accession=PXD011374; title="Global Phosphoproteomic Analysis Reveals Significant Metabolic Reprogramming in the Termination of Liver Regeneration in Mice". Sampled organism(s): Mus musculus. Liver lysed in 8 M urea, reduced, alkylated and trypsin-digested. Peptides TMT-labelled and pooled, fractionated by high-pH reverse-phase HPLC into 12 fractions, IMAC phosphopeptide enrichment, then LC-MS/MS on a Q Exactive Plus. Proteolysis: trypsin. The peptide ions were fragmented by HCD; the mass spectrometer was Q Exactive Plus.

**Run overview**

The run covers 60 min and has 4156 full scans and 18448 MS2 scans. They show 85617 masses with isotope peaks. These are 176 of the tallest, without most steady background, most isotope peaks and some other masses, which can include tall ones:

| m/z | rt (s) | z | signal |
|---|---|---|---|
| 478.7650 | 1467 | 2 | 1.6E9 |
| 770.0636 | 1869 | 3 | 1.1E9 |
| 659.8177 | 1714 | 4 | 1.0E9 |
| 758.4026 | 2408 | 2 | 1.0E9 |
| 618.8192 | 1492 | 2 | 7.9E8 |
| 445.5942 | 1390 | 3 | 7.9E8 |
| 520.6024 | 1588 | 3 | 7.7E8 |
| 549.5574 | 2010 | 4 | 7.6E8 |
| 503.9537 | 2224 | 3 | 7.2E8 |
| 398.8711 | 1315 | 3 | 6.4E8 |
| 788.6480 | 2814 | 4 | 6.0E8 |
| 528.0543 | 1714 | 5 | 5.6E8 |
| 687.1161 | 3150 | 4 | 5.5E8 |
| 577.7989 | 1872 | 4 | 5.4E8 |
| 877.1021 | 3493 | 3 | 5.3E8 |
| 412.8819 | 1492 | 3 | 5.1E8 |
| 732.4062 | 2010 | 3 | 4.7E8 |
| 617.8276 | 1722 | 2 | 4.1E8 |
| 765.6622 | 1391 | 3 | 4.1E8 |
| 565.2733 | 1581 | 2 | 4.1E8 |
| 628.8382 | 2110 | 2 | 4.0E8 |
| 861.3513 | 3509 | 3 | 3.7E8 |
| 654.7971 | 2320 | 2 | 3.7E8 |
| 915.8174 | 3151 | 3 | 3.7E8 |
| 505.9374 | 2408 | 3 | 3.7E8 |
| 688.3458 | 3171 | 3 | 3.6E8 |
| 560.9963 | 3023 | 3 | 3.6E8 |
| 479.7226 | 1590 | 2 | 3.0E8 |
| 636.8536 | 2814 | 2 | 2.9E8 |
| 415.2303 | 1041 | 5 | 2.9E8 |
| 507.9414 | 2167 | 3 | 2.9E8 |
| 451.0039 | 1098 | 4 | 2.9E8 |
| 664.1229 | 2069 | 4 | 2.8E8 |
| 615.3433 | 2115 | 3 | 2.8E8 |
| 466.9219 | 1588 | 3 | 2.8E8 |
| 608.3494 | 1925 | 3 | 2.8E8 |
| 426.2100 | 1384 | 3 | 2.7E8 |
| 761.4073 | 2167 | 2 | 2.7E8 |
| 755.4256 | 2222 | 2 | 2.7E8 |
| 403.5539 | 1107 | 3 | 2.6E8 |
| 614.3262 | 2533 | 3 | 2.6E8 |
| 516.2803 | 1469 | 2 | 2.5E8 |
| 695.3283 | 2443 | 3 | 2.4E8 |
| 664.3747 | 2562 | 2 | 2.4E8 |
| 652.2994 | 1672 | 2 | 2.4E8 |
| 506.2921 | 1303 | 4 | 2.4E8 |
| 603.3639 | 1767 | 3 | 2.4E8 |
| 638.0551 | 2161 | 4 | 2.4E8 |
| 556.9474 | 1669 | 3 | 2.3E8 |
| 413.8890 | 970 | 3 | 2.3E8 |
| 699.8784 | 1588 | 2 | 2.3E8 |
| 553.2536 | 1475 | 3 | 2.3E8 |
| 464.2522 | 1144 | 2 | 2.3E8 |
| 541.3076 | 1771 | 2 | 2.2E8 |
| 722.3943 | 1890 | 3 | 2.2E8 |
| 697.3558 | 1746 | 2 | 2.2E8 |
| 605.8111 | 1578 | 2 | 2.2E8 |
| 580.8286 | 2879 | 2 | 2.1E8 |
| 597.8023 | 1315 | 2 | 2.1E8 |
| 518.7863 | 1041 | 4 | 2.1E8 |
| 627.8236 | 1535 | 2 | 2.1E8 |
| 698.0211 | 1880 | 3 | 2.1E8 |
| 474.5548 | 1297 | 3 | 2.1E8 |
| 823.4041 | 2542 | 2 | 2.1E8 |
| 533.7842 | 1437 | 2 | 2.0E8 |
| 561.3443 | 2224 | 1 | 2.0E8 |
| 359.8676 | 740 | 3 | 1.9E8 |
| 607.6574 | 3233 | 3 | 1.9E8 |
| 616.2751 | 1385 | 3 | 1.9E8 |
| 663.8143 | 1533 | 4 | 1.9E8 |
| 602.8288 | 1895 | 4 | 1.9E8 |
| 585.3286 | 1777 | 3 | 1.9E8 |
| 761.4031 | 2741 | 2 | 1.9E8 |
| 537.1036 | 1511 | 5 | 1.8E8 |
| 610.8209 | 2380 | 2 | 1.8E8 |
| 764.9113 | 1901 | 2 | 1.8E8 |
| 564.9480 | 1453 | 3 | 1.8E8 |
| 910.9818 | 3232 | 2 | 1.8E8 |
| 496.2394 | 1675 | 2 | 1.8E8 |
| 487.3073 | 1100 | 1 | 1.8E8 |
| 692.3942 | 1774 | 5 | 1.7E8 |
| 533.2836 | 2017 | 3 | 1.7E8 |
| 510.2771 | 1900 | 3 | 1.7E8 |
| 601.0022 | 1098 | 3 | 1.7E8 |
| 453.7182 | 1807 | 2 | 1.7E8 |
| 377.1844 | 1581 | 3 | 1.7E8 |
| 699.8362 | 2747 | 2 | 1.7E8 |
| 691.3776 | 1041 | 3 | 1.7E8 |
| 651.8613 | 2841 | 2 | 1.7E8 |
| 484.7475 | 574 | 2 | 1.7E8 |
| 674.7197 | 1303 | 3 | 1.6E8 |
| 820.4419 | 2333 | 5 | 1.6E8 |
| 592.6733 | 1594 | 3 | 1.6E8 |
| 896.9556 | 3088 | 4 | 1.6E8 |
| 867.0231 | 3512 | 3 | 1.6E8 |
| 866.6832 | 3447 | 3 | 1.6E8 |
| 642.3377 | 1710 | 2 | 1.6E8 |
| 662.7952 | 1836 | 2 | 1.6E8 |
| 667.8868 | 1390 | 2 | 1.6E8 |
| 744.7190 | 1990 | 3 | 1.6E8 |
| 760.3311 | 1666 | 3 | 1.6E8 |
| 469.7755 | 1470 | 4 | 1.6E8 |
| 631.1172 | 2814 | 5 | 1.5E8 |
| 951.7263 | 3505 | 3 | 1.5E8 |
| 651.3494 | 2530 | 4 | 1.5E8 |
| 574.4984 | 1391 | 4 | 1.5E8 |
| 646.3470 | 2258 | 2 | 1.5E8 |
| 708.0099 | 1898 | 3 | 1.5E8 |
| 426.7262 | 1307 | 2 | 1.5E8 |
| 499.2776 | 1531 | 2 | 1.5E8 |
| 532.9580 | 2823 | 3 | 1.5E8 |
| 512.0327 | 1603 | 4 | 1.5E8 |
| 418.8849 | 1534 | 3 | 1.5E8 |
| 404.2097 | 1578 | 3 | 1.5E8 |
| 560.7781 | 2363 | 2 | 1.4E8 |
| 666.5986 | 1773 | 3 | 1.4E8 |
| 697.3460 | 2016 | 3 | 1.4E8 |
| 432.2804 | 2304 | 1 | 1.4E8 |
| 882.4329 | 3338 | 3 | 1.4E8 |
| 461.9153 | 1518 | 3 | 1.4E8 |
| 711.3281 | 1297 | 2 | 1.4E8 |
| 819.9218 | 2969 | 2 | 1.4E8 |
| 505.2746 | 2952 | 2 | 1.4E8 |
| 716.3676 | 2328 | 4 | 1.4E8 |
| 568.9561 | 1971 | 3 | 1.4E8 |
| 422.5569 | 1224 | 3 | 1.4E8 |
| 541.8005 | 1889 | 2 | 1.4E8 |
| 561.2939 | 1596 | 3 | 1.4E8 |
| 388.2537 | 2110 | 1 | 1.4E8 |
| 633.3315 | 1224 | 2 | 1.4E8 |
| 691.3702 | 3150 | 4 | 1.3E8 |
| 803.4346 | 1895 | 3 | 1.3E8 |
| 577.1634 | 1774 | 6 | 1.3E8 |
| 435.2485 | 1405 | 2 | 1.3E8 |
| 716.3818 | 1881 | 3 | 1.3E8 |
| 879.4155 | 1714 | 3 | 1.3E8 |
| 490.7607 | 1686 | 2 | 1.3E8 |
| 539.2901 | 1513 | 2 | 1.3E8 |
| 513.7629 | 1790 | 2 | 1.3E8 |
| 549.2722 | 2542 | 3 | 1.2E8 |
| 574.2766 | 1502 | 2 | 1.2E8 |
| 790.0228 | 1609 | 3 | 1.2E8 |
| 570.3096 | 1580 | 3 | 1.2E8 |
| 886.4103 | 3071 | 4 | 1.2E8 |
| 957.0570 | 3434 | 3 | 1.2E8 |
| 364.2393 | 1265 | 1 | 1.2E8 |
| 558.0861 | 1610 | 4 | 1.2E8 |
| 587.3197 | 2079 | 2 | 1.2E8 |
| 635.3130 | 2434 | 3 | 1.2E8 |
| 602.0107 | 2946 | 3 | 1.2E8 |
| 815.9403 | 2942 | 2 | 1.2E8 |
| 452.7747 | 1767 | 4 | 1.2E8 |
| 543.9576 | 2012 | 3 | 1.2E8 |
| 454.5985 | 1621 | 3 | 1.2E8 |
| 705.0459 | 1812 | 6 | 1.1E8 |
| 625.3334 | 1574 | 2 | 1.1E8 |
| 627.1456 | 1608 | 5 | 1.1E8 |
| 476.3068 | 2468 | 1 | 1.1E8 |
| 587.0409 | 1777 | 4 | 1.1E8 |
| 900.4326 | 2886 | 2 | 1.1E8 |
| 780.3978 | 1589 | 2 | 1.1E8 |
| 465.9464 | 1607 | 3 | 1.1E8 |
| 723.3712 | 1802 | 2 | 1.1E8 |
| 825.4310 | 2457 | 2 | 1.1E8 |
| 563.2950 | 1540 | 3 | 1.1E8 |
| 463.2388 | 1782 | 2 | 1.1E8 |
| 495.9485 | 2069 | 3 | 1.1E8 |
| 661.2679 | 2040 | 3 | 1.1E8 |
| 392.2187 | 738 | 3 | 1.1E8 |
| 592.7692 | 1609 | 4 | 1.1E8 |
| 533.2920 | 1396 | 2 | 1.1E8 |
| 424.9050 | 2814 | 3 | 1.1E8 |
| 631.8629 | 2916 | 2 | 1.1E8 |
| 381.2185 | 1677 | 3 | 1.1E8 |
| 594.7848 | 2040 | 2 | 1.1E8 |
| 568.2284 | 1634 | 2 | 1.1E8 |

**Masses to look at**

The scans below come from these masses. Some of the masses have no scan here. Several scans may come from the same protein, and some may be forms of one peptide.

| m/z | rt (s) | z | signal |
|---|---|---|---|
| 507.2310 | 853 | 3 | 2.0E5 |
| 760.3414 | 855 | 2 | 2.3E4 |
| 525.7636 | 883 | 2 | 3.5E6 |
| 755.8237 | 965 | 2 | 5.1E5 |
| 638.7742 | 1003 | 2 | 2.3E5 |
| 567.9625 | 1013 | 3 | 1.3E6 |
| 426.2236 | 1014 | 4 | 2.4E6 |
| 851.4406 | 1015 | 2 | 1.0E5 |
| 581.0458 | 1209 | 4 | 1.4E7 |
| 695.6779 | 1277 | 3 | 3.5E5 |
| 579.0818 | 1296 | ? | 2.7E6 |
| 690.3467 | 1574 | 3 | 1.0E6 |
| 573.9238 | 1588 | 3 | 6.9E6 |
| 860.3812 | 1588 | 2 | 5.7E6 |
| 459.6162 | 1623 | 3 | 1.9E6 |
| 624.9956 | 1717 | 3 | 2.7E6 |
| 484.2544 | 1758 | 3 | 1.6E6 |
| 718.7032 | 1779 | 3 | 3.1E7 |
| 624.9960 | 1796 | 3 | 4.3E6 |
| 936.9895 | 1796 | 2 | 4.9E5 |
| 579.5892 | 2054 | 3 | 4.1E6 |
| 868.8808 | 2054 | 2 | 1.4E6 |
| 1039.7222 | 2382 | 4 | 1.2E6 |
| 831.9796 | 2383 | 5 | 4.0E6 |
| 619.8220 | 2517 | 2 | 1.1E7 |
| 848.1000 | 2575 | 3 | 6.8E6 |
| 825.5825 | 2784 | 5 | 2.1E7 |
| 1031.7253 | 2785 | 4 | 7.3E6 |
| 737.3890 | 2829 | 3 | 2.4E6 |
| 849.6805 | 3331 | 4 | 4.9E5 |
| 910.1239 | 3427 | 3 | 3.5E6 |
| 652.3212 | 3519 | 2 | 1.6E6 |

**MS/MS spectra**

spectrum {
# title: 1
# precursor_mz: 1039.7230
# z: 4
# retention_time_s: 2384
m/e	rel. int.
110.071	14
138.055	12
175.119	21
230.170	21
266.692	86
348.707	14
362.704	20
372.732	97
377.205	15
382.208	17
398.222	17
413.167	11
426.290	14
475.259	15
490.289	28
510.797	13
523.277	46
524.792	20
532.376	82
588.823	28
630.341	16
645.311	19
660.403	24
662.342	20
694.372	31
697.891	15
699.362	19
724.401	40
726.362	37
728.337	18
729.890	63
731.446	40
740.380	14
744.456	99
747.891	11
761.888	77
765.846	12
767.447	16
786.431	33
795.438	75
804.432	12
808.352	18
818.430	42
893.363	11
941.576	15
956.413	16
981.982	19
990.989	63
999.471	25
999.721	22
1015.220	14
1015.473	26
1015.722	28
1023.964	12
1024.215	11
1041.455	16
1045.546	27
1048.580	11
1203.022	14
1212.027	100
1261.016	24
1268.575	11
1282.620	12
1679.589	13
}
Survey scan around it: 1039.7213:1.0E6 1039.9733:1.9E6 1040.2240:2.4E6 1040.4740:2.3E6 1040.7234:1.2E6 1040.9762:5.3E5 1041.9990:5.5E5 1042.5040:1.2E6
Rank 1: [TMT6plex]-M[Oxidation]LPHAPGVQM[Oxidation]QAIPEDAVHEDS[Phospho]GDEDGEDPDK[TMT6plex]R, 99%
From: Histone deacetylase 2 (Hdac2, P70288)
Ion assignments:
175.119	y1
532.376	y2
266.692	y2++
744.456	y4
372.732	y4++
1045.546	y7
523.277	y7++
645.311	y9++
1261.016	y20++
377.205	b1
490.289	b2
724.401	b4
362.704	b4++
795.438	b5
398.222	b5++
475.259	b7++
1048.580	b8
524.792	b8++
588.823	b9++
662.342	b10++
761.888	b12++
818.430	b13++
765.846	y12-H3PO4++
1041.455	y17-H3PO4++
1212.027	y20-H3PO4++
1268.575	y21-H3PO4++
426.290	b2-CH4SO
660.403	b4-CH4SO
767.447	a5
1015.220	prec-H3PO4++++
382.208	int PGVQ
413.167	int PEDA
110.071	Imm-H
230.170	tag ion
1015.473	prec-H3PO4++++ isotope
1015.722	prec-H3PO4++++ 2nd isotope

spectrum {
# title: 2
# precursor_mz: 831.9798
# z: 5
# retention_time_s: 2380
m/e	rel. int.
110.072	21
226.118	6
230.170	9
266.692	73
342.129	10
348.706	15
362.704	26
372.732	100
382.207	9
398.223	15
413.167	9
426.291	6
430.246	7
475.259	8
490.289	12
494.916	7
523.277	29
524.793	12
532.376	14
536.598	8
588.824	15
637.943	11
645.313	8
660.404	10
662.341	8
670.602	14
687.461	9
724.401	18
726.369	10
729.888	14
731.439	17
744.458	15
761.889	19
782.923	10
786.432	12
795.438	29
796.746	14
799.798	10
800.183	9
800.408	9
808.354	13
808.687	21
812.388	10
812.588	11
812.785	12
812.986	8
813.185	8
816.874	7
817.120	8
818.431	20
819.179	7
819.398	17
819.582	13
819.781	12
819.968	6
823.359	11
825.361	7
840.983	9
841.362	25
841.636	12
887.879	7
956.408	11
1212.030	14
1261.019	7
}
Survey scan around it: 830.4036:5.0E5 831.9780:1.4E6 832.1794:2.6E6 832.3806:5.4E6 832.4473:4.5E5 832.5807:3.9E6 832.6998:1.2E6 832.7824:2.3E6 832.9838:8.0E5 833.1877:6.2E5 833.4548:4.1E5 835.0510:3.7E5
Same neutral mass as scan 1, in a different charge state and at about the same time. Shared peaks include scan 1's b13++, y2, y2++, y4, y4++, y7++, y9++ and y20++.
Rank 1: [TMT6plex]-M[Oxidation]LPHAPGVQM[Oxidation]QAIPEDAVHEDS[Phospho]GDEDGEDPDK[TMT6plex]R, 99%
From: Histone deacetylase 2 (Hdac2, P70288)
Ion assignments:
532.376	y2
266.692	y2++
744.458	y4
372.732	y4++
430.246	y5++
523.277	y7++
645.313	y9++
670.602	y15+++
1261.019	y20++
490.289	b2
724.401	b4
362.704	b4++
795.438	b5
398.223	b5++
475.259	b7++
524.793	b8++
588.824	b9++
662.341	b10++
726.369	b11++
761.889	b12++
818.431	b13++
823.359	y13-H3PO4++
887.879	y14-H3PO4++
1212.030	y20-H3PO4++
426.291	b2-CH4SO
660.404	b4-CH4SO
731.439	b5-CH4SO
812.388	prec-H3PO4^5
819.179	prec-CH4SO^5
226.118	int APG
342.129	int PED
382.207	int PGVQ
413.167	int PEDA
110.072	Imm-H
230.170	tag ion
812.588	prec-H3PO4^5 isotope
812.785	prec-H3PO4^5 2nd isotope
812.986	prec-H3PO4^5 3rd isotope

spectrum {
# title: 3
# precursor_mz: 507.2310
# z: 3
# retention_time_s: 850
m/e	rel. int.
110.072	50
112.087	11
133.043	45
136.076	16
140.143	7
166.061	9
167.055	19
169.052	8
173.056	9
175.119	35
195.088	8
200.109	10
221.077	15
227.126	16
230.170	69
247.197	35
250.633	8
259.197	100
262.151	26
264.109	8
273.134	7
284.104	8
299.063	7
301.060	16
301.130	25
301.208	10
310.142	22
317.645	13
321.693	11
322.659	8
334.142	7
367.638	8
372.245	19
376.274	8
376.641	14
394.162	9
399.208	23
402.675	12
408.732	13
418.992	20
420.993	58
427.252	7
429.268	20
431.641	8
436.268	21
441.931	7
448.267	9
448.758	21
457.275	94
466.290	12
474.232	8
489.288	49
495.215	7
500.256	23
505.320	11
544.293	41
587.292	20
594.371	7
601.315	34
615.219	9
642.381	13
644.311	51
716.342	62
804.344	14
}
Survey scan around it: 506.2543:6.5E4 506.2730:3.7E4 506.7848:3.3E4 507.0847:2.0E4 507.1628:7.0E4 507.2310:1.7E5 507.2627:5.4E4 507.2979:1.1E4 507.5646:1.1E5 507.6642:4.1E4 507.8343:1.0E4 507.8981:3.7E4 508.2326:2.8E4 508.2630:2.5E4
Rank 1: [TMT6plex]-AAGDGDC[Carbamidomethyl]GSTHSR, 99%
From: Triokinase/FMN cyclase (Tkfc, Q8VC30)
Ion assignments:
175.119	y1
262.151	y2
399.208	y3
200.109	y3++
500.256	y4
250.633	y4++
587.292	y5
644.311	y6
322.659	y6++
804.344	y7
402.675	y7++
301.208	b1
372.245	b2
429.268	b3
544.293	b4
601.315	b5
716.342	b6
394.162	y7-NH3++
110.072	Imm-H
112.087	Imm-R-NH3
133.043	Imm-C(cam)
230.170	tag ion

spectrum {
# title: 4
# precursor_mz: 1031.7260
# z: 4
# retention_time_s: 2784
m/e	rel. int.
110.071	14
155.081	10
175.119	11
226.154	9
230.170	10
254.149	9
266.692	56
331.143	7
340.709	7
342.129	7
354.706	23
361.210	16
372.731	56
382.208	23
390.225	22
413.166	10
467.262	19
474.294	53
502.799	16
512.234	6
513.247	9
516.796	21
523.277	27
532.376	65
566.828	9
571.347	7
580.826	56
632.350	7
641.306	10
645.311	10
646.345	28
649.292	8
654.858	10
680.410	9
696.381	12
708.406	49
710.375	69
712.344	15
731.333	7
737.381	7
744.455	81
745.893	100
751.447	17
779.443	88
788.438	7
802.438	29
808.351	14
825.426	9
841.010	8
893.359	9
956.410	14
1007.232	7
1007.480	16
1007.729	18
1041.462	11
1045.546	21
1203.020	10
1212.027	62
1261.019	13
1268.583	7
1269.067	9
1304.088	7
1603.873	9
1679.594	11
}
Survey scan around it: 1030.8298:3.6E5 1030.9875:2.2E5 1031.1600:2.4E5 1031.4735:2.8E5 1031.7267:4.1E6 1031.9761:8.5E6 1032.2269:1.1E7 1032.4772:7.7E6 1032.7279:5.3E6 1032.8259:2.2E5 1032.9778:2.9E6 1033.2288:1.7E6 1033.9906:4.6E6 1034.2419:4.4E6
Relative to scan 2, this peptide measures about 31.99 Da lighter. Recurring here: scan 2's y2, y2++, y4, y4++, y7++, y9++ and y20++. Shifted by that mass, divided by the ion's charge: that scan's b10++ to 646.345, b11++ to 710.375, b12++ to 745.893, b13++ to 802.438.
Rank 1: [TMT6plex]-MLPHAPGVQMQAIPEDAVHEDS[Phospho]GDEDGEDPDK[TMT6plex]R, 99%
From: Histone deacetylase 2 (Hdac2, P70288)
Ion assignments:
175.119	y1
532.376	y2
266.692	y2++
744.455	y4
372.731	y4++
1045.546	y7
523.277	y7++
645.311	y9++
731.333	y11++
1261.019	y20++
841.010	y20+++
361.210	b1
474.294	b2
571.347	b3
708.406	b4
354.706	b4++
779.443	b5
390.225	b5++
467.262	b7++
516.796	b8++
580.826	b9++
646.345	b10++
710.375	b11++
745.893	b12++
1603.873	b13
802.438	b13++
956.410	y15-H3PO4++
1041.462	y17-H3PO4++
1212.027	y20-H3PO4++
1304.088	y22-H3PO4++
737.381	b12-NH3++
680.410	a4
751.447	a5
1007.232	prec-H3PO4++++
155.081	int PG
254.149	int PGV
331.143	int MQA
342.129	int PED
382.208	int PGVQ
413.166	int PEDA
512.234	int PEDAV
513.247	int PGVQM
641.306	int PGVQMQ
649.292	int PEDAVH
110.071	Imm-H
230.170	tag ion
1007.480	prec-H3PO4++++ isotope
1007.729	prec-H3PO4++++ 2nd isotope

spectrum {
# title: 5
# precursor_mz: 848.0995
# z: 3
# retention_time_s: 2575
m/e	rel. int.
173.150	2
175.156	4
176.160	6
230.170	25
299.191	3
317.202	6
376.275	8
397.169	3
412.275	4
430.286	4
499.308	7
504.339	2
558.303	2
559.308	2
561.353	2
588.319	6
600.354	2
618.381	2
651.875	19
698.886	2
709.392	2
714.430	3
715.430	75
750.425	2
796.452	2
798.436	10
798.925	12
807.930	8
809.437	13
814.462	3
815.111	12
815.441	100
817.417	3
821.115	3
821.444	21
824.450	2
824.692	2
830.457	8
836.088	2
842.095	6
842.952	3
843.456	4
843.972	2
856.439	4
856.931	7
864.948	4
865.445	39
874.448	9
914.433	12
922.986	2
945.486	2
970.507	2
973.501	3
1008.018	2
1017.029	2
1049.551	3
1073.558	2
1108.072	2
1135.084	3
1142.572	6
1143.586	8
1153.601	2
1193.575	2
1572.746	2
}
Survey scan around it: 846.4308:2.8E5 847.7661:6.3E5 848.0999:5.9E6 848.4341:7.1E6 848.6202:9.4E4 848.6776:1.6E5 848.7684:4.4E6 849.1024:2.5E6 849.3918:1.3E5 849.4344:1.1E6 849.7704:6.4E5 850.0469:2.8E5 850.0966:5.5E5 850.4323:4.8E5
Rank 1: [TMT6plex]-SIS[Phospho]TC[Carbamidomethyl]GPLDK[TMT6plex]DDPGGQK[TMT6plex], 90%; alternatively [TMT6plex]-SIST[Phospho]C[Carbamidomethyl]GPLDK[TMT6plex]DDPGGQK[TMT6plex], 5%
From: DENN domain containing 4A (Dennd4a, E9Q8V6)
Ion assignments (first sequence):
376.275	y1
504.339	y2
561.353	y3
618.381	y4
715.430	y5
830.457	y6
945.486	y7
651.875	y8++
709.392	y9++
814.462	y11++
842.952	y12++
922.986	y13++
973.501	y14++
317.202	b1
430.286	b2
856.931	b11++
914.433	b12++
1008.018	y15-H3PO4++
412.275	b2-H2O
499.308	b3-H3PO4
600.354	b4-H3PO4
817.417	b6-H3PO4
1142.572	b9-H3PO4
750.425	b10-H3PO4++
807.930	b11-H3PO4++
865.445	b12-H3PO4++
815.441	prec-H3PO4+++
842.095	prec-H2O+++
588.319	int DK[TMT6plex]D
230.170	tag ion
843.456	y12++ isotope

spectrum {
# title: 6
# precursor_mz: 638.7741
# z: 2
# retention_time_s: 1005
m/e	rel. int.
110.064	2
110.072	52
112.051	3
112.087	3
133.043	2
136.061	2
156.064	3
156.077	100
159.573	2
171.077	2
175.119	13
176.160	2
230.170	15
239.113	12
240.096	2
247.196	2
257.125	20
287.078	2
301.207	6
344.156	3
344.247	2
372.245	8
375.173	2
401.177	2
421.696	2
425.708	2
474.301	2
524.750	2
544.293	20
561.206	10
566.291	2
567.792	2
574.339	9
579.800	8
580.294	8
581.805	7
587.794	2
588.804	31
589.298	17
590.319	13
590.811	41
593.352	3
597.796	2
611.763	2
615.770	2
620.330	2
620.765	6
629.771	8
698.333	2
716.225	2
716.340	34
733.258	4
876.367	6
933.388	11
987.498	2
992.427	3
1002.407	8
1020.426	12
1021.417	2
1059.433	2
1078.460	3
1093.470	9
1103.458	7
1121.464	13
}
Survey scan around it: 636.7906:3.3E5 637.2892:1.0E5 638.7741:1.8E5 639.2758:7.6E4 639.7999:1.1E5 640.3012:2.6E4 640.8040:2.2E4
Compared with scan 3, this peptide measures about 243.14 Da lighter. Recurring here: scan 3's b1, b2, b4 and b6. Moved by the same mass: scan 3's y4 to 257.125 (y2 here), y5 to 344.156 (y3 here), y6 to 401.177 (y4 here), y7 to 561.206 (y5 here).
Rank 1: [TMT6plex]-AAGDGDC[Carbamidomethyl]GSTH, 99%
From: Triokinase/FMN cyclase (Tkfc, Q8VC30)
Ion assignments:
156.077	y1
257.125	y2
344.156	y3
401.177	y4
561.206	y5
733.258	y7
301.207	b1
372.245	b2
544.293	b4
716.340	b6
876.367	b7
933.388	b8
1020.426	b9
1121.464	b10
239.113	y2-H2O
698.333	b6-H2O
1002.407	b9-H2O
1103.458	b10-H2O
344.247	a2
992.427	a9
629.771	prec-H2O++
110.072	Imm-H
133.043	Imm-C(cam)
230.170	tag ion

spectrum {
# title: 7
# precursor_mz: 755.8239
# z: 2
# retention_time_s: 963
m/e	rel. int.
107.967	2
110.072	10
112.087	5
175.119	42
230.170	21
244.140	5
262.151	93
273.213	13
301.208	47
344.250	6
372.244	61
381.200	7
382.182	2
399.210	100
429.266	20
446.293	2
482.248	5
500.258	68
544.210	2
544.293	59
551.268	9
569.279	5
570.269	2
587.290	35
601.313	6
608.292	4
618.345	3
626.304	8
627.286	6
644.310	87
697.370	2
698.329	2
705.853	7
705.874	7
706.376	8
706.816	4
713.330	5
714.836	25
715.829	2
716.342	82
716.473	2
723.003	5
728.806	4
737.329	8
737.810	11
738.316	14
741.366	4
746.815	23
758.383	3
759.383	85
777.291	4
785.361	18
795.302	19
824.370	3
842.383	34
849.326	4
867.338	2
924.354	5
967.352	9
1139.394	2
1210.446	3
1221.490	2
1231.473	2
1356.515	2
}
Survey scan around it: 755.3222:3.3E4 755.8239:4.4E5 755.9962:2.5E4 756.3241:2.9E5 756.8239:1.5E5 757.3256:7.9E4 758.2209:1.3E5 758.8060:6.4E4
Compared with scan 3, the neutral mass is about 9.04 Da lighter. The peaks in common include that scan's b5, b6, y1, y2, y3, y4, y5 and y6. Moved by the same mass: scan 3's y7 to 795.302.
Rank 1: [TMT6plex]-AAGDGDC[Trioxidation]GSTHSR, 90%
From: Triokinase/FMN cyclase (Tkfc, Q8VC30)
Ion assignments:
175.119	y1
262.151	y2
399.210	y3
500.258	y4
587.290	y5
644.310	y6
795.302	y7
967.352	y9
1139.394	y11
1210.446	y12
301.208	b1
372.244	b2
429.266	b3
544.293	b4
601.313	b5
716.342	b6
867.338	b7
924.354	b8
244.140	y2-H2O
381.200	y3-H2O
382.182	y3-NH3
482.248	y4-H2O
569.279	y5-H2O
570.269	y5-NH3
626.304	y6-H2O
627.286	y6-NH3
777.291	y7-H2O
698.329	b6-H2O
849.326	b7-H2O
273.213	a1
344.250	a2
746.815	prec-H2O++
110.072	Imm-H
112.087	Imm-R-NH3
230.170	tag ion

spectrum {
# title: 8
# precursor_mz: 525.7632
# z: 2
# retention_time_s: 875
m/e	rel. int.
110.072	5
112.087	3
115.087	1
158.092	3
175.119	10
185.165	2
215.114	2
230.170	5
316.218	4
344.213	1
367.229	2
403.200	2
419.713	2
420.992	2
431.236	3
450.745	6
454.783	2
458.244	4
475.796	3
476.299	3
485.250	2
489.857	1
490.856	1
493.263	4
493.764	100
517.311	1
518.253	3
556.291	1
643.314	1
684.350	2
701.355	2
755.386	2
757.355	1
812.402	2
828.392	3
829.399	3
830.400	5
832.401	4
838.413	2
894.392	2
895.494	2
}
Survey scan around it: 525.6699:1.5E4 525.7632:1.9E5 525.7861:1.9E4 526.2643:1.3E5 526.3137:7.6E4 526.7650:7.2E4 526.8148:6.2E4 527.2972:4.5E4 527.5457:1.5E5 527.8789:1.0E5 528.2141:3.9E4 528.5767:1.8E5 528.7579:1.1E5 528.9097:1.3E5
Rank 1: [TMT6plex]-NM[Oxidation]EAGAGR, 90%
From: Triokinase/FMN cyclase (Tkfc, Q8VC30)
Ion assignments:
175.119	y1
431.236	y5
344.213	b1
158.092	y1-NH3
215.114	y2-NH3
643.314	y7-CH4SO
556.291	b3-CH4SO
684.350	b5-CH4SO
755.386	b6-CH4SO
316.218	a1
493.764	prec-CH4SO++
112.087	Imm-R-NH3
230.170	tag ion

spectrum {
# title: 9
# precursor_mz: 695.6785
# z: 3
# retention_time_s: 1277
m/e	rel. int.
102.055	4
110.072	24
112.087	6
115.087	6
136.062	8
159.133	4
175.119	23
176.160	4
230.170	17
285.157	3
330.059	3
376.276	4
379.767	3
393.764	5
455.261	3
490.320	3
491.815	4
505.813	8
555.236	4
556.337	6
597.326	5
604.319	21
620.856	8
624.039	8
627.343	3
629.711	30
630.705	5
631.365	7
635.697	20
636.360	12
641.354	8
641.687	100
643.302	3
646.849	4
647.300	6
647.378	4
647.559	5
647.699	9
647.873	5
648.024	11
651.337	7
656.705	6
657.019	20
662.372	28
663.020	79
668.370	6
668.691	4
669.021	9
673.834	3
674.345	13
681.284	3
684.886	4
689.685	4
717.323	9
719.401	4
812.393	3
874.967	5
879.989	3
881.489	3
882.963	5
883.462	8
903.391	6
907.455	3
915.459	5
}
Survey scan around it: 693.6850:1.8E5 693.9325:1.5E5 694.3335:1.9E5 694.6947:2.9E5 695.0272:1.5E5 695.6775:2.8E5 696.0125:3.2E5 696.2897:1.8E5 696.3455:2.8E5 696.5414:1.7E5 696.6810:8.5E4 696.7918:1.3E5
Rank 1: [TMT6plex]-K[TMT6plex]AQSHTEQS[Phospho]M[Oxidation]VER, 99%
From: NEDD4-binding protein 1 (N4bp1, Q6A037)
Ion assignments:
175.119	y1
393.764	b3++
505.813	b5++
556.337	b6++
620.856	b7++
684.886	b8++
719.401	b9-H3PO4++
663.020	prec-H3PO4+++
674.345	prec-CH4SO+++
689.685	prec-H2O+++
102.055	Imm-E
110.072	Imm-H
112.087	Imm-R-NH3
230.170	tag ion

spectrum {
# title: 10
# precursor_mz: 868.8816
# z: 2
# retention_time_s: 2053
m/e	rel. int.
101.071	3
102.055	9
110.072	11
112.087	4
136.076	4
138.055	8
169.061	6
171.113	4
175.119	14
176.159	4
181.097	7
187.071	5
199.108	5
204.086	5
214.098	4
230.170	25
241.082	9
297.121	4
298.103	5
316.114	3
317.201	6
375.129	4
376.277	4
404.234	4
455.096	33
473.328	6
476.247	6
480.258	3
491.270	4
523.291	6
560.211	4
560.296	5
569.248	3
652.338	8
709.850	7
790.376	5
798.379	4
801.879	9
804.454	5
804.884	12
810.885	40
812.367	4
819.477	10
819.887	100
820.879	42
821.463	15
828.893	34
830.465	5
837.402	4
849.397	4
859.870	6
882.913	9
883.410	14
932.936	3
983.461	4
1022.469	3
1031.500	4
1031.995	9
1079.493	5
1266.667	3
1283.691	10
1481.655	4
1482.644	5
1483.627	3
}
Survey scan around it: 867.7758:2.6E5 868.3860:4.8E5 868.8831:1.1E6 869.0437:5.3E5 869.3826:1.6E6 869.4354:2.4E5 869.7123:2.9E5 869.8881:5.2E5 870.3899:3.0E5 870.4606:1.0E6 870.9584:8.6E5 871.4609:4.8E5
Rank 1: [TMT6plex]-SSSS[Phospho]TETMHFASR, 90%
From: DENN domain containing 4A (Dennd4a, E9Q8V6)
Ion assignments:
175.119	y1
480.258	y4
849.397	y7
1079.493	y9
317.201	b1
404.234	b2
491.270	b3
790.376	b6-H3PO4
1022.469	b8-H3PO4
819.887	prec-H3PO4++
859.870	prec-H2O++
102.055	Imm-E
110.072	Imm-H
112.087	Imm-R-NH3
230.170	tag ion

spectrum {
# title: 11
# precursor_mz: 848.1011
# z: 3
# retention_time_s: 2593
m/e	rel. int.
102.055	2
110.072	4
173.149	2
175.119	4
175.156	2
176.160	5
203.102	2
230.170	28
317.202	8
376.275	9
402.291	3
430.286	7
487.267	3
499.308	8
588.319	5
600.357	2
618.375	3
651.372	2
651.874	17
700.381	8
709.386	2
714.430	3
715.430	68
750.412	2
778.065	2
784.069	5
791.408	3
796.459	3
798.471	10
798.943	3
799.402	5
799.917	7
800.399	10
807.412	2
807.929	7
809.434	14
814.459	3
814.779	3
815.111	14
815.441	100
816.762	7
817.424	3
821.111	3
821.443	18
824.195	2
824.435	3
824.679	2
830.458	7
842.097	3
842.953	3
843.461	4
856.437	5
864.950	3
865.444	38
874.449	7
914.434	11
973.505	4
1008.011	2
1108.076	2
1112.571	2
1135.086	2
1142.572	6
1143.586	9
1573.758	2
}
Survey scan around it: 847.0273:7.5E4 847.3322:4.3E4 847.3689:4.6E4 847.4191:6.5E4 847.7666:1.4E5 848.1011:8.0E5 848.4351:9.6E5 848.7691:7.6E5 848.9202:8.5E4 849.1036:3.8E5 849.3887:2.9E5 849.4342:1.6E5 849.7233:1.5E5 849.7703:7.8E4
Same precursor as scan 5 and at about the same time. Shared peaks include scan 5's y1, y4, y5, y6, y8++, y9++, y11++ and y14++.
Rank 1: [TMT6plex]-SIS[Phospho]TC[Carbamidomethyl]GPLDK[TMT6plex]DDPGGQK[TMT6plex], 95%
From: DENN domain containing 4A (Dennd4a, E9Q8V6)
Ion assignments:
376.275	y1
618.375	y4
715.430	y5
830.458	y6
651.874	y8++
709.386	y9++
814.459	y11++
973.505	y14++
317.202	b1
430.286	b2
799.402	b10++
914.434	b12++
700.381	y9-H2O++
1008.011	y15-H3PO4++
499.308	b3-H3PO4
600.357	b4-H3PO4
1142.572	b9-H3PO4
750.412	b10-H3PO4++
807.929	b11-H3PO4++
865.444	b12-H3PO4++
402.291	a2
815.441	prec-H3PO4+++
842.097	prec-H2O+++
588.319	int DK[TMT6plex]D
230.170	tag ion

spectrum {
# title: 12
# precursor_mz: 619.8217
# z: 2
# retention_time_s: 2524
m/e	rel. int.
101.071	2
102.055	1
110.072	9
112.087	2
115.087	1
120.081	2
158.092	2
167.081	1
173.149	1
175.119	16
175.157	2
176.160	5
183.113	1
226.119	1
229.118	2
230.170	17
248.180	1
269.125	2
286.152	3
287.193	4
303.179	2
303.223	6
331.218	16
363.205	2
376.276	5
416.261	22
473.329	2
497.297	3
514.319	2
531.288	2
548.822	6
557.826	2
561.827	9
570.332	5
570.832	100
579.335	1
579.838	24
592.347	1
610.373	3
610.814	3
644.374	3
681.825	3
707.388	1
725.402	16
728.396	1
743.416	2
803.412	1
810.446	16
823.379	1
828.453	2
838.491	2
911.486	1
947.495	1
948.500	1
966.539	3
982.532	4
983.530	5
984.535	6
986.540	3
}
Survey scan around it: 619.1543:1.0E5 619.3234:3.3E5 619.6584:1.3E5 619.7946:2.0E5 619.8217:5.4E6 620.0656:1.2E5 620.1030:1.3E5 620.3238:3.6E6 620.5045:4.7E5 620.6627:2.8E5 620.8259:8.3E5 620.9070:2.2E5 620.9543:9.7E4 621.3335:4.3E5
Rank 1: [TMT6plex]-TPS[Phospho]IDLQR, 90%; alternatively [TMT6plex]-T[Phospho]PSIDLQR, 5%
From: DENN domain containing 4A (Dennd4a, E9Q8V6)
Ion assignments (first sequence):
175.119	y1
303.179	y2
416.261	y3
531.288	y4
644.374	y5
331.218	b1
823.379	b5
158.092	y1-NH3
286.152	y2-NH3
810.446	y7-H3PO4
497.297	b3-H3PO4
610.373	b4-H3PO4
725.402	b5-H3PO4
838.491	b6-H3PO4
966.539	b7-H3PO4
303.223	a1
570.832	prec-H3PO4++
610.814	prec-H2O++
229.118	int ID
101.071	Imm-Q
112.087	Imm-R-NH3
230.170	tag ion

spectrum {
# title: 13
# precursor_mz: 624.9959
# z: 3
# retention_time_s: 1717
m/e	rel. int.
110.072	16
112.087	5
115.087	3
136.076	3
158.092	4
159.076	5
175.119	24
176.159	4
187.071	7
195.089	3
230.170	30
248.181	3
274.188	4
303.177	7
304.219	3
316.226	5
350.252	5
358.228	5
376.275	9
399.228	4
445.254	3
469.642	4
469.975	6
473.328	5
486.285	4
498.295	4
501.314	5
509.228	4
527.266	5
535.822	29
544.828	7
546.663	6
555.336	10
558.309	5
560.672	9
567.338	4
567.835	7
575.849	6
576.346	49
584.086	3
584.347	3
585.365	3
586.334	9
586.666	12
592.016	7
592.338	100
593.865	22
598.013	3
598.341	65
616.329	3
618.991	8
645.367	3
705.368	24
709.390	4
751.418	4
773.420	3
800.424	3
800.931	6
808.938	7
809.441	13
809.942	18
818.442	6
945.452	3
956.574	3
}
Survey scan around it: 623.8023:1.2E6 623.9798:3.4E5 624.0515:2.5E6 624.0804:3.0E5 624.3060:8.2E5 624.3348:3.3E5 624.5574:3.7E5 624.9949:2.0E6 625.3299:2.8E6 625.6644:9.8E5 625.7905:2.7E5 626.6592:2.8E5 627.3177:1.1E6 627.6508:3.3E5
Rank 1: [TMT6plex]-QQASK[TMT6plex]S[Phospho]PYNGVR, 95%
From: Cyclin-L1 (Ccnl1, Q52KE7)
Ion assignments:
175.119	y1
274.188	y2
445.254	y4
705.368	y6
358.228	b1
486.285	b2
501.314	b5++
158.092	y1-NH3
645.367	y10-H3PO4++
709.390	y11-H3PO4++
535.822	b6-H3PO4++
584.347	b7-H3PO4++
751.418	b10-H3PO4++
592.338	prec-H3PO4+++
618.991	prec-H2O+++
112.087	Imm-R-NH3
136.076	Imm-Y
230.170	tag ion

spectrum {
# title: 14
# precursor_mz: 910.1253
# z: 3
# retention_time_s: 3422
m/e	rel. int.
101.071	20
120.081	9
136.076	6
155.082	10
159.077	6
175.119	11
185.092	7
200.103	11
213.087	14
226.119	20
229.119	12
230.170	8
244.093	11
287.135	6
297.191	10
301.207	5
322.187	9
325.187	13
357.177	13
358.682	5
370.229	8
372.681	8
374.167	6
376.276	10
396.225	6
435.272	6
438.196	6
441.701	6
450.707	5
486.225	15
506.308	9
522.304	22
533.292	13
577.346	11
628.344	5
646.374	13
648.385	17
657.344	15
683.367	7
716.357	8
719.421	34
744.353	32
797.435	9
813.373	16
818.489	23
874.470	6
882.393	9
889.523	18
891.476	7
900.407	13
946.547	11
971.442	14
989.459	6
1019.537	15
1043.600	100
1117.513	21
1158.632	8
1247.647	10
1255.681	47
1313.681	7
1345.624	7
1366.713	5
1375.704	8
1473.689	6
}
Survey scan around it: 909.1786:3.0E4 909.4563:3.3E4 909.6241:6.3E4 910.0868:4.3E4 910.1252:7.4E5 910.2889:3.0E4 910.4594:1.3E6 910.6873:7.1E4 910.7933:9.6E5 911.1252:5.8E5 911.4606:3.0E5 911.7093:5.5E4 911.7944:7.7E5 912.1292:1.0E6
Rank 1: [TMT6plex]-AS[Phospho]YISSAQLDQPDPGAVAAAAIFR, 99%
From: Triokinase/FMN cyclase (Tkfc, Q8VC30)
Ion assignments:
175.119	y1
322.187	y2
435.272	y3
506.308	y4
577.346	y5
648.385	y6
719.421	y7
818.489	y8
889.523	y9
946.547	y10
1043.600	y11
522.304	y11++
1158.632	y12
1255.681	y13
628.344	y13++
301.207	b1
744.353	b4
989.459	b7
1117.513	b8
1345.624	b10
1473.689	b11
1366.713	y14-NH3
683.367	y14-H2O++
370.229	b2-H3PO4
533.292	b3-H3PO4
646.374	b4-H3PO4
813.373	b5-H2O
900.407	b6-H2O
891.476	b7-H3PO4
971.442	b7-H2O
1019.537	b8-H3PO4
1247.647	b10-H3PO4
1375.704	b11-H3PO4
716.357	a4
155.082	int PG
159.077	int SA
185.092	int PD-CO
200.103	int AQ
213.087	int PD
226.119	int QP
229.119	int LD
244.093	int DQ
287.135	int SAQ
325.187	int PGAV
357.177	int QLD
374.167	int SSAQ
396.225	int PGAVA
438.196	int QPDP
101.071	Imm-Q
120.081	Imm-F
136.076	Imm-Y
230.170	tag ion

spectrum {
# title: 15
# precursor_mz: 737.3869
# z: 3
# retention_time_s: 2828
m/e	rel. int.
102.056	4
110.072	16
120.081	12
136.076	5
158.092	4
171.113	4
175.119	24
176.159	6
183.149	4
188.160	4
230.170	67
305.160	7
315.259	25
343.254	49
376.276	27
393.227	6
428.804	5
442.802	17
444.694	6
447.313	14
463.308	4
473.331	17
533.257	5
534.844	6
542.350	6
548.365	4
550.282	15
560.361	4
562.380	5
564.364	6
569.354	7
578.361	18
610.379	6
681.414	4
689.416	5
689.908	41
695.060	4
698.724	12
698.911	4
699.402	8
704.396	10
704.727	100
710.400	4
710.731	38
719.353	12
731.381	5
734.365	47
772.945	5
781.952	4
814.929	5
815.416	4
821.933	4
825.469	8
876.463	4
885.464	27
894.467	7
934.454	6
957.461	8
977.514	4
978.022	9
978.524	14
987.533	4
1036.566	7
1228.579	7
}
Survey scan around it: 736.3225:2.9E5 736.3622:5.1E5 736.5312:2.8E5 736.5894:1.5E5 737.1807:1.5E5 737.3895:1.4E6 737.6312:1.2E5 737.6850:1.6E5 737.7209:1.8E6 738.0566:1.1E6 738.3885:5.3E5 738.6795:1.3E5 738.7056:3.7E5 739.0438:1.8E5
Rank 1: [TMT6plex]-LPSK[TMT6plex]PSSPGS[Phospho]PSPMFR, 85%; alternatively none of these, 15%
From: DENN domain containing 4A (Dennd4a, E9Q8V6)
Ion assignments:
175.119	y1
550.282	y4
734.365	y6
934.454	y15++
343.254	b1
442.802	b4++
534.844	b6++
578.361	b7++
158.092	y1-NH3
305.160	y2-NH3
533.257	y4-NH3
957.461	y9-H3PO4
1228.579	y12-H3PO4
885.464	y15-H3PO4++
569.354	b7-H2O++
689.908	b10-H3PO4++
781.952	b12-H3PO4++
821.933	b12-H2O++
315.259	a1
704.727	prec-H3PO4+++
731.381	prec-H2O+++
542.350	int PSK[TMT6plex]
120.081	Imm-F
230.170	tag ion

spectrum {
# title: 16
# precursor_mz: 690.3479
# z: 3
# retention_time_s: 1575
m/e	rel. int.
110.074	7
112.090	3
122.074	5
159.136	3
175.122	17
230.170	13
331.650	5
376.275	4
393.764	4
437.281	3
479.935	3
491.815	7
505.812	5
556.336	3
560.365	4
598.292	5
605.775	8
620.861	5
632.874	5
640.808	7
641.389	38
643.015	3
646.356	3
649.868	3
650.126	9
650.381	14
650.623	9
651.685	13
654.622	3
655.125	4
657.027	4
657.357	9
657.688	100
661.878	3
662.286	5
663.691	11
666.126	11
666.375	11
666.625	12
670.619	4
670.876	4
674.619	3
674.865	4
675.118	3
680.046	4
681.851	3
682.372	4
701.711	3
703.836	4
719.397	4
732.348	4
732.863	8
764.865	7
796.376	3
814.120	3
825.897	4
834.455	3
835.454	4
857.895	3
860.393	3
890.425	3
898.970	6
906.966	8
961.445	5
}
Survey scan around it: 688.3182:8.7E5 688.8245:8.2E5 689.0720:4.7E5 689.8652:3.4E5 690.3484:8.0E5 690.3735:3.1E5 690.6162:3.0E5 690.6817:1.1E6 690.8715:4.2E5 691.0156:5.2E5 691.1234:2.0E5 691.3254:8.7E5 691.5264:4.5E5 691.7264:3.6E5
Against scan 9, this peptide measures about 15.99 Da lighter. Shared peaks include scan 9's b3++, b5++, b6++, b7++ and y1.
Rank 1: [TMT6plex]-K[TMT6plex]AQSHTEQS[Phospho]MVER, 99%
From: NEDD4-binding protein 1 (N4bp1, Q6A037)
Ion assignments:
175.122	y1
393.764	b3++
437.281	b4++
505.812	b5++
556.336	b6++
620.861	b7++
860.393	y7-H3PO4
961.445	y8-H3PO4
719.397	b9-H3PO4++
834.455	b11-H3PO4++
898.970	b12-H3PO4++
657.688	prec-H3PO4+++
110.074	Imm-H
230.170	tag ion

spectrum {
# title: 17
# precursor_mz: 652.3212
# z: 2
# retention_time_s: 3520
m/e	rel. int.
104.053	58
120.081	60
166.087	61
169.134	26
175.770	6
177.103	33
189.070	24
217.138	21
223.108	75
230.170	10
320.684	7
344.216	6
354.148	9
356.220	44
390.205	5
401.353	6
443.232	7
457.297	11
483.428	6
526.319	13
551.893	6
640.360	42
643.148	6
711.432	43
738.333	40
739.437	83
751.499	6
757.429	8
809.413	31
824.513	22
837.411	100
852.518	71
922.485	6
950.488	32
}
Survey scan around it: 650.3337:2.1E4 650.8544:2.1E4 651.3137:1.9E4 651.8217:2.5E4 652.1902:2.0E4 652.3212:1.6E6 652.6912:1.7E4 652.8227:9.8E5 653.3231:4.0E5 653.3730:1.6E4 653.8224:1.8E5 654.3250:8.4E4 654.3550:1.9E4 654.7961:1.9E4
Rank 1: [TMT6plex]-NLS[Phospho]GGVLMGF, 99%
From: DENN domain containing 4A (Dennd4a, E9Q8V6)
Ion assignments:
166.087	y1
223.108	y2
354.148	y3
344.216	b1
457.297	b2
738.333	b5
837.411	b6
950.488	b7
526.319	b3-H3PO4
640.360	b5-H3PO4
739.437	b6-H3PO4
852.518	b7-H3PO4
809.413	a6
189.070	int MG
104.053	Imm-M
120.081	Imm-F
230.170	tag ion

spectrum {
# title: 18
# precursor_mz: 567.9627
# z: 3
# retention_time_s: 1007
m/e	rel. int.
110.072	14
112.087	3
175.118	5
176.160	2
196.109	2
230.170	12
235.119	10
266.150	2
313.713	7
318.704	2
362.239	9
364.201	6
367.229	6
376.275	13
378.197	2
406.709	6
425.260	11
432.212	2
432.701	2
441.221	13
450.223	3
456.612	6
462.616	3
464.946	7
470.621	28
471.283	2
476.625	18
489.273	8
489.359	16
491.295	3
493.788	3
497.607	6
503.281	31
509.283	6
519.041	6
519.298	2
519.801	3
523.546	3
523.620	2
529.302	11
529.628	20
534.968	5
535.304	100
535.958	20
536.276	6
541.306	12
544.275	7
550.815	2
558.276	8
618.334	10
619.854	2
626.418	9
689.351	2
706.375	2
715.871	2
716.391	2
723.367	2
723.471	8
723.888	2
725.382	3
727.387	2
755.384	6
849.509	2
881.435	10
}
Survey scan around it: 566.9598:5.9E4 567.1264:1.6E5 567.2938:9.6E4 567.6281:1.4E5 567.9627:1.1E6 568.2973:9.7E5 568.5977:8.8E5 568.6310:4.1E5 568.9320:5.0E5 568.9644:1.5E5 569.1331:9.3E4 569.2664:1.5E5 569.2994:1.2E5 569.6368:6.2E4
Rank 1: [TMT6plex]-HHNHGS[Phospho]PHLK[TMT6plex], 99%
From: Cyclin-L1 (Ccnl1, Q52KE7)
Ion assignments:
376.275	y1
489.359	y2
626.418	y3
313.713	y3++
723.471	y4
362.239	y4++
367.229	b1
618.334	b3
755.384	b4
378.197	b4++
406.709	b5++
849.509	y6-H3PO4
425.260	y6-H3PO4++
493.788	y7-H3PO4++
550.815	y8-H3PO4++
881.435	b6-H3PO4
441.221	b6-H3PO4++
558.276	b8-H3PO4++
535.304	prec-H3PO4+++
235.119	int PH
110.072	Imm-H
230.170	tag ion

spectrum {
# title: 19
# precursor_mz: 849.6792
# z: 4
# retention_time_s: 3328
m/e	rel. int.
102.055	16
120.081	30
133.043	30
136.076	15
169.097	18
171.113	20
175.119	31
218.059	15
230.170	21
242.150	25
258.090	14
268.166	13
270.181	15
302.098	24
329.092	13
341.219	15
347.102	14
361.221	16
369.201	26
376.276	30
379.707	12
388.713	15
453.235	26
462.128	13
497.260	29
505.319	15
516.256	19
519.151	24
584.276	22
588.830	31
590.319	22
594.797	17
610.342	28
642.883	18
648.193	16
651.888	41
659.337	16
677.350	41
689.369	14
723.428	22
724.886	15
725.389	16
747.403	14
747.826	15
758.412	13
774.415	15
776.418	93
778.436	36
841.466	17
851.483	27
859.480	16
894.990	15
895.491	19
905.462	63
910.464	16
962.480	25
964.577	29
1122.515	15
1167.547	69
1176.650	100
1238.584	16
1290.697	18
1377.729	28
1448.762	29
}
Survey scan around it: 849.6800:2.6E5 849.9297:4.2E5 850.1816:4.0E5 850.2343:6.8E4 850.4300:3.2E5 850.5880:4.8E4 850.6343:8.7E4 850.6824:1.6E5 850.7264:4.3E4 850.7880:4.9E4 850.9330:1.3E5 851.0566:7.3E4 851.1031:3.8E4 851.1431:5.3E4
Rank 1: [TMT6plex]-M[Oxidation]VNSVEGC[Carbamidomethyl]ADDALAGLVASNPDLQLLQGHR, 99%
From: Triokinase/FMN cyclase (Tkfc, Q8VC30)
Ion assignments:
175.119	y1
369.201	y3
497.260	y4
610.342	y5
723.428	y6
851.483	y7
964.577	y8
1176.650	y10
588.830	y10++
1290.697	y11
1377.729	y12
689.369	y12++
1448.762	y13
724.886	y13++
774.415	y14++
859.480	y16++
894.990	y17++
590.319	b3
677.350	b4
776.418	b5
905.462	b6
962.480	b7
1122.515	b8
659.337	b4-H2O
758.412	b5-H2O
841.466	b6-CH4SO
171.113	int GL
218.059	int GC[Carbamidomethyl]
242.150	int LQ
270.181	int GLV
302.098	int ADD
329.092	int EGC[Carbamidomethyl]-H2O
341.219	int AGLV
347.102	int EGC[Carbamidomethyl]
462.128	int C[Carbamidomethyl]ADD
102.055	Imm-E
133.043	Imm-C(cam)
230.170	tag ion
725.389	y13++ isotope
895.491	y17++ isotope

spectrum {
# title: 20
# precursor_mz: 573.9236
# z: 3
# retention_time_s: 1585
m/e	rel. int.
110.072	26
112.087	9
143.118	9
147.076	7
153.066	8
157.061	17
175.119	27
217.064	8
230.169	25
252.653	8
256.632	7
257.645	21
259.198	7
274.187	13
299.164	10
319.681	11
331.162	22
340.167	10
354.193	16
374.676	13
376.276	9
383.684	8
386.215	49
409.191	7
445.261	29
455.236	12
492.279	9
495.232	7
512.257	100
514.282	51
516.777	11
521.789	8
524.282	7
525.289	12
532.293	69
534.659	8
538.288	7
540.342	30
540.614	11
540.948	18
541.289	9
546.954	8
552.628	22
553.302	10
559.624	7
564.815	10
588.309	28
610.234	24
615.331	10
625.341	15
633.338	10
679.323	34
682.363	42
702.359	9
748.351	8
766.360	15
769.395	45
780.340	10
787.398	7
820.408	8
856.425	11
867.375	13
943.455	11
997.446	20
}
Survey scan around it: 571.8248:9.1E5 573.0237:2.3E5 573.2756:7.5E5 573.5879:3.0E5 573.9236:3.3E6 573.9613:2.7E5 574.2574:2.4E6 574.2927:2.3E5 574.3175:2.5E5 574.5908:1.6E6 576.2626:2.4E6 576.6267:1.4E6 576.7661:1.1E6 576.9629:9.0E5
Rank 1: [TMT6plex]-TNSM[Oxidation]SSSGLGS[Phospho]PNR, 99%
From: CCR4-NOT transcription complex subunit 2 (Cnot2, Q8C5L3)
Ion assignments:
175.119	y1
386.215	y3
610.234	y5
780.340	y7
867.375	y8
445.261	b2
532.293	b3
679.323	b4
766.360	b5
997.446	b8
455.236	y4-H3PO4
512.257	y5-H3PO4
256.632	y5-H3PO4++
625.341	y6-H3PO4
682.363	y7-H3PO4
769.395	y8-H3PO4
856.425	y9-H3PO4
943.455	y10-H3PO4
514.282	b3-H2O
615.331	b4-CH4SO
702.359	b5-CH4SO
748.351	b5-H2O
112.087	Imm-R-NH3
230.169	tag ion

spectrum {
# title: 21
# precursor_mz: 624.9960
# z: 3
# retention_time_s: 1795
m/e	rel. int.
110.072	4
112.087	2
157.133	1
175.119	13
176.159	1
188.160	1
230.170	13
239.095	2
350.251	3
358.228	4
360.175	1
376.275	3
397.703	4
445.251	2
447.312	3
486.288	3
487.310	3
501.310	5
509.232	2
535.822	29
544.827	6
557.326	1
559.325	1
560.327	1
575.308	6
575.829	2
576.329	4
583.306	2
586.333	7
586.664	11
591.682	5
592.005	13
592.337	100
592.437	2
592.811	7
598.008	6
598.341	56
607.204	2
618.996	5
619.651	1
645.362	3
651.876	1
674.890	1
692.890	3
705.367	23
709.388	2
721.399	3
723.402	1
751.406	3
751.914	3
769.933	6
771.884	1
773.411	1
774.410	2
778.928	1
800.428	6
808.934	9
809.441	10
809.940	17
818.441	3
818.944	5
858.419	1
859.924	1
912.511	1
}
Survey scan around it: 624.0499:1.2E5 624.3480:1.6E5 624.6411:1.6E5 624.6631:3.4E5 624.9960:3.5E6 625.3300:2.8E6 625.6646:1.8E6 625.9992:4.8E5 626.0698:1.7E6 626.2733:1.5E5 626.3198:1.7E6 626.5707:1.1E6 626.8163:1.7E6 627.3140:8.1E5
Same precursor as scan 13. The peaks in common include scan 13's b1, b2, b5++, y1, y4 and y6.
Rank 1: [TMT6plex]-QQASK[TMT6plex]S[Phospho]PYNGVR, 95%
From: Cyclin-L1 (Ccnl1, Q52KE7)
Ion assignments:
175.119	y1
445.251	y4
705.367	y6
358.228	b1
486.288	b2
557.326	b3
501.310	b5++
771.884	b9++
645.362	y10-H3PO4++
709.388	y11-H3PO4++
535.822	b6-H3PO4++
751.406	b10-H3PO4++
592.337	prec-H3PO4+++
618.996	prec-H2O+++
112.087	Imm-R-NH3
230.170	tag ion
751.914	b10-H3PO4++ isotope

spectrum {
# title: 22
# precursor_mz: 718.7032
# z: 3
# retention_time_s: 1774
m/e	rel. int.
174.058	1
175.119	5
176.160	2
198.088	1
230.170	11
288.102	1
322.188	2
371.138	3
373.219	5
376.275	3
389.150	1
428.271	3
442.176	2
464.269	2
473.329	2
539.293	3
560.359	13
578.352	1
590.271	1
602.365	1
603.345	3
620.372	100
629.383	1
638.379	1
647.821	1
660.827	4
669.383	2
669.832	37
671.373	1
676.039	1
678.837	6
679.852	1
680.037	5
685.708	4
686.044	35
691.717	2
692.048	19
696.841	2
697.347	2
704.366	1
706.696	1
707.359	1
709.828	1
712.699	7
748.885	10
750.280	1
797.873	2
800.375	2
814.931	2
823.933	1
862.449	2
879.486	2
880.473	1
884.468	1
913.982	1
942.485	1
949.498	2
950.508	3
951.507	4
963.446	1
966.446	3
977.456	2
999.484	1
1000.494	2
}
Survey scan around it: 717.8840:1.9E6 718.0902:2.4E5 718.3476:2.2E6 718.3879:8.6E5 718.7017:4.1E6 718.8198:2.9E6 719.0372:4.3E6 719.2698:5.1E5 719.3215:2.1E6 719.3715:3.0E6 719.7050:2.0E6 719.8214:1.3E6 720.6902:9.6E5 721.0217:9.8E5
Rank 1: no confident match

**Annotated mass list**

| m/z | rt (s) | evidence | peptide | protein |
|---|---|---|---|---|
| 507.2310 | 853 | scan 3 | [TMT6plex]-AAGDGDC[Carbamidomethyl]GSTHSR | Tkfc |
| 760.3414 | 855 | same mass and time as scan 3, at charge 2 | [TMT6plex]-AAGDGDC[Carbamidomethyl]GSTHSR | Tkfc |
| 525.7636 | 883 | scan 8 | [TMT6plex]-NM[Oxidation]EAGAGR | Tkfc |
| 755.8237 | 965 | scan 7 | [TMT6plex]-AAGDGDC[Trioxidation]GSTHSR | Tkfc |
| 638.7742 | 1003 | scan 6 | [TMT6plex]-AAGDGDC[Carbamidomethyl]GSTH | Tkfc |
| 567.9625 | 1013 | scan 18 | [TMT6plex]-HHNHGS[Phospho]PHLK[TMT6plex] | Ccnl1 |
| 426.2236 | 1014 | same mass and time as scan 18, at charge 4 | [TMT6plex]-HHNHGS[Phospho]PHLK[TMT6plex] | Ccnl1 |
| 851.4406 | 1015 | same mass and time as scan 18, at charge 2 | [TMT6plex]-HHNHGS[Phospho]PHLK[TMT6plex] | Ccnl1 |
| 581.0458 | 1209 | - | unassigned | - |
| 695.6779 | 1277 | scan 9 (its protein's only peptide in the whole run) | [TMT6plex]-K[TMT6plex]AQSHTEQS[Phospho]M[Oxidation]VER | N4bp1 (rests on one peptide) |
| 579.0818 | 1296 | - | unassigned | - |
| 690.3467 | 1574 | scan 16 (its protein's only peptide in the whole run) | [TMT6plex]-K[TMT6plex]AQSHTEQS[Phospho]MVER | N4bp1 (rests on one peptide) |
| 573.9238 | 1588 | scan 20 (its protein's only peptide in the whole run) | [TMT6plex]-TNSM[Oxidation]SSSGLGS[Phospho]PNR | Cnot2 (rests on one peptide) |
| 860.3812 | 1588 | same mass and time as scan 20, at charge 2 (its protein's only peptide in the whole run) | [TMT6plex]-TNSM[Oxidation]SSSGLGS[Phospho]PNR | Cnot2 (rests on one peptide) |
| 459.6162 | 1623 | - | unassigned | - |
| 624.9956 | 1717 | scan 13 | [TMT6plex]-QQASK[TMT6plex]S[Phospho]PYNGVR | Ccnl1 |
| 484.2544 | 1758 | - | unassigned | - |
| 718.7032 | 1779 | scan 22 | unassigned | - |
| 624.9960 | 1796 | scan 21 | [TMT6plex]-QQASK[TMT6plex]S[Phospho]PYNGVR | Ccnl1 |
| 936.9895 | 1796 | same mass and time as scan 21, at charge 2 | [TMT6plex]-QQASK[TMT6plex]S[Phospho]PYNGVR | Ccnl1 |
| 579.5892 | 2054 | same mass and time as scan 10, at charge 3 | [TMT6plex]-SSSS[Phospho]TETMHFASR | Dennd4a |
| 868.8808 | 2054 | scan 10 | [TMT6plex]-SSSS[Phospho]TETMHFASR | Dennd4a |
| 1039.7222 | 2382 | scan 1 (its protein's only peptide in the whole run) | [TMT6plex]-M[Oxidation]LPHAPGVQM[Oxidation]QAIPEDAVHEDS[Phospho]GDEDGEDPDK[TMT6plex]R | Hdac2 (rests on one peptide) |
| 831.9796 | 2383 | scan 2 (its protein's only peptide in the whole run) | [TMT6plex]-M[Oxidation]LPHAPGVQM[Oxidation]QAIPEDAVHEDS[Phospho]GDEDGEDPDK[TMT6plex]R | Hdac2 (rests on one peptide) |
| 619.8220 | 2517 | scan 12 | [TMT6plex]-TPS[Phospho]IDLQR (site uncertain) | Dennd4a |
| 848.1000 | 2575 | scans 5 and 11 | [TMT6plex]-SIS[Phospho]TC[Carbamidomethyl]GPLDK[TMT6plex]DDPGGQK[TMT6plex] | Dennd4a |
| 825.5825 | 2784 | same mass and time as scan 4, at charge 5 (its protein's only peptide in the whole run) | [TMT6plex]-MLPHAPGVQMQAIPEDAVHEDS[Phospho]GDEDGEDPDK[TMT6plex]R | Hdac2 (rests on one peptide) |
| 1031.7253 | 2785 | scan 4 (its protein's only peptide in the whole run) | [TMT6plex]-MLPHAPGVQMQAIPEDAVHEDS[Phospho]GDEDGEDPDK[TMT6plex]R | Hdac2 (rests on one peptide) |
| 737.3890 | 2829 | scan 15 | [TMT6plex]-LPSK[TMT6plex]PSSPGS[Phospho]PSPMFR | Dennd4a |
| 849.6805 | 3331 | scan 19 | [TMT6plex]-M[Oxidation]VNSVEGC[Carbamidomethyl]ADDALAGLVASNPDLQLLQGHR | Tkfc |
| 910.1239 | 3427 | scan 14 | [TMT6plex]-AS[Phospho]YISSAQLDQPDPGAVAAAAIFR | Tkfc |
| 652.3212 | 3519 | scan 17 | [TMT6plex]-NLS[Phospho]GGVLMGF | Dennd4a |

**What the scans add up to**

- Scans 3, 6, 7, 8, 14 and 19: 5 peptides of Triokinase/FMN cyclase (Tkfc, Q8VC30). These scans cover residues 6-35, 398-410 and 536-567 of its 578 residues.
- Scans 5, 10, 11, 12, 15 and 17: 5 peptides of DENN domain containing 4A (Dennd4a, E9Q8V6). These scans cover residues 723-738, 1034-1043, 1223-1230, 1509-1521 and 1584-1600 of its 1869 residues.
- Scans 13, 18 and 21: 2 peptides of Cyclin-L1 (Ccnl1, Q52KE7). These scans cover residues 375-386 and 446-455 of its 532 residues.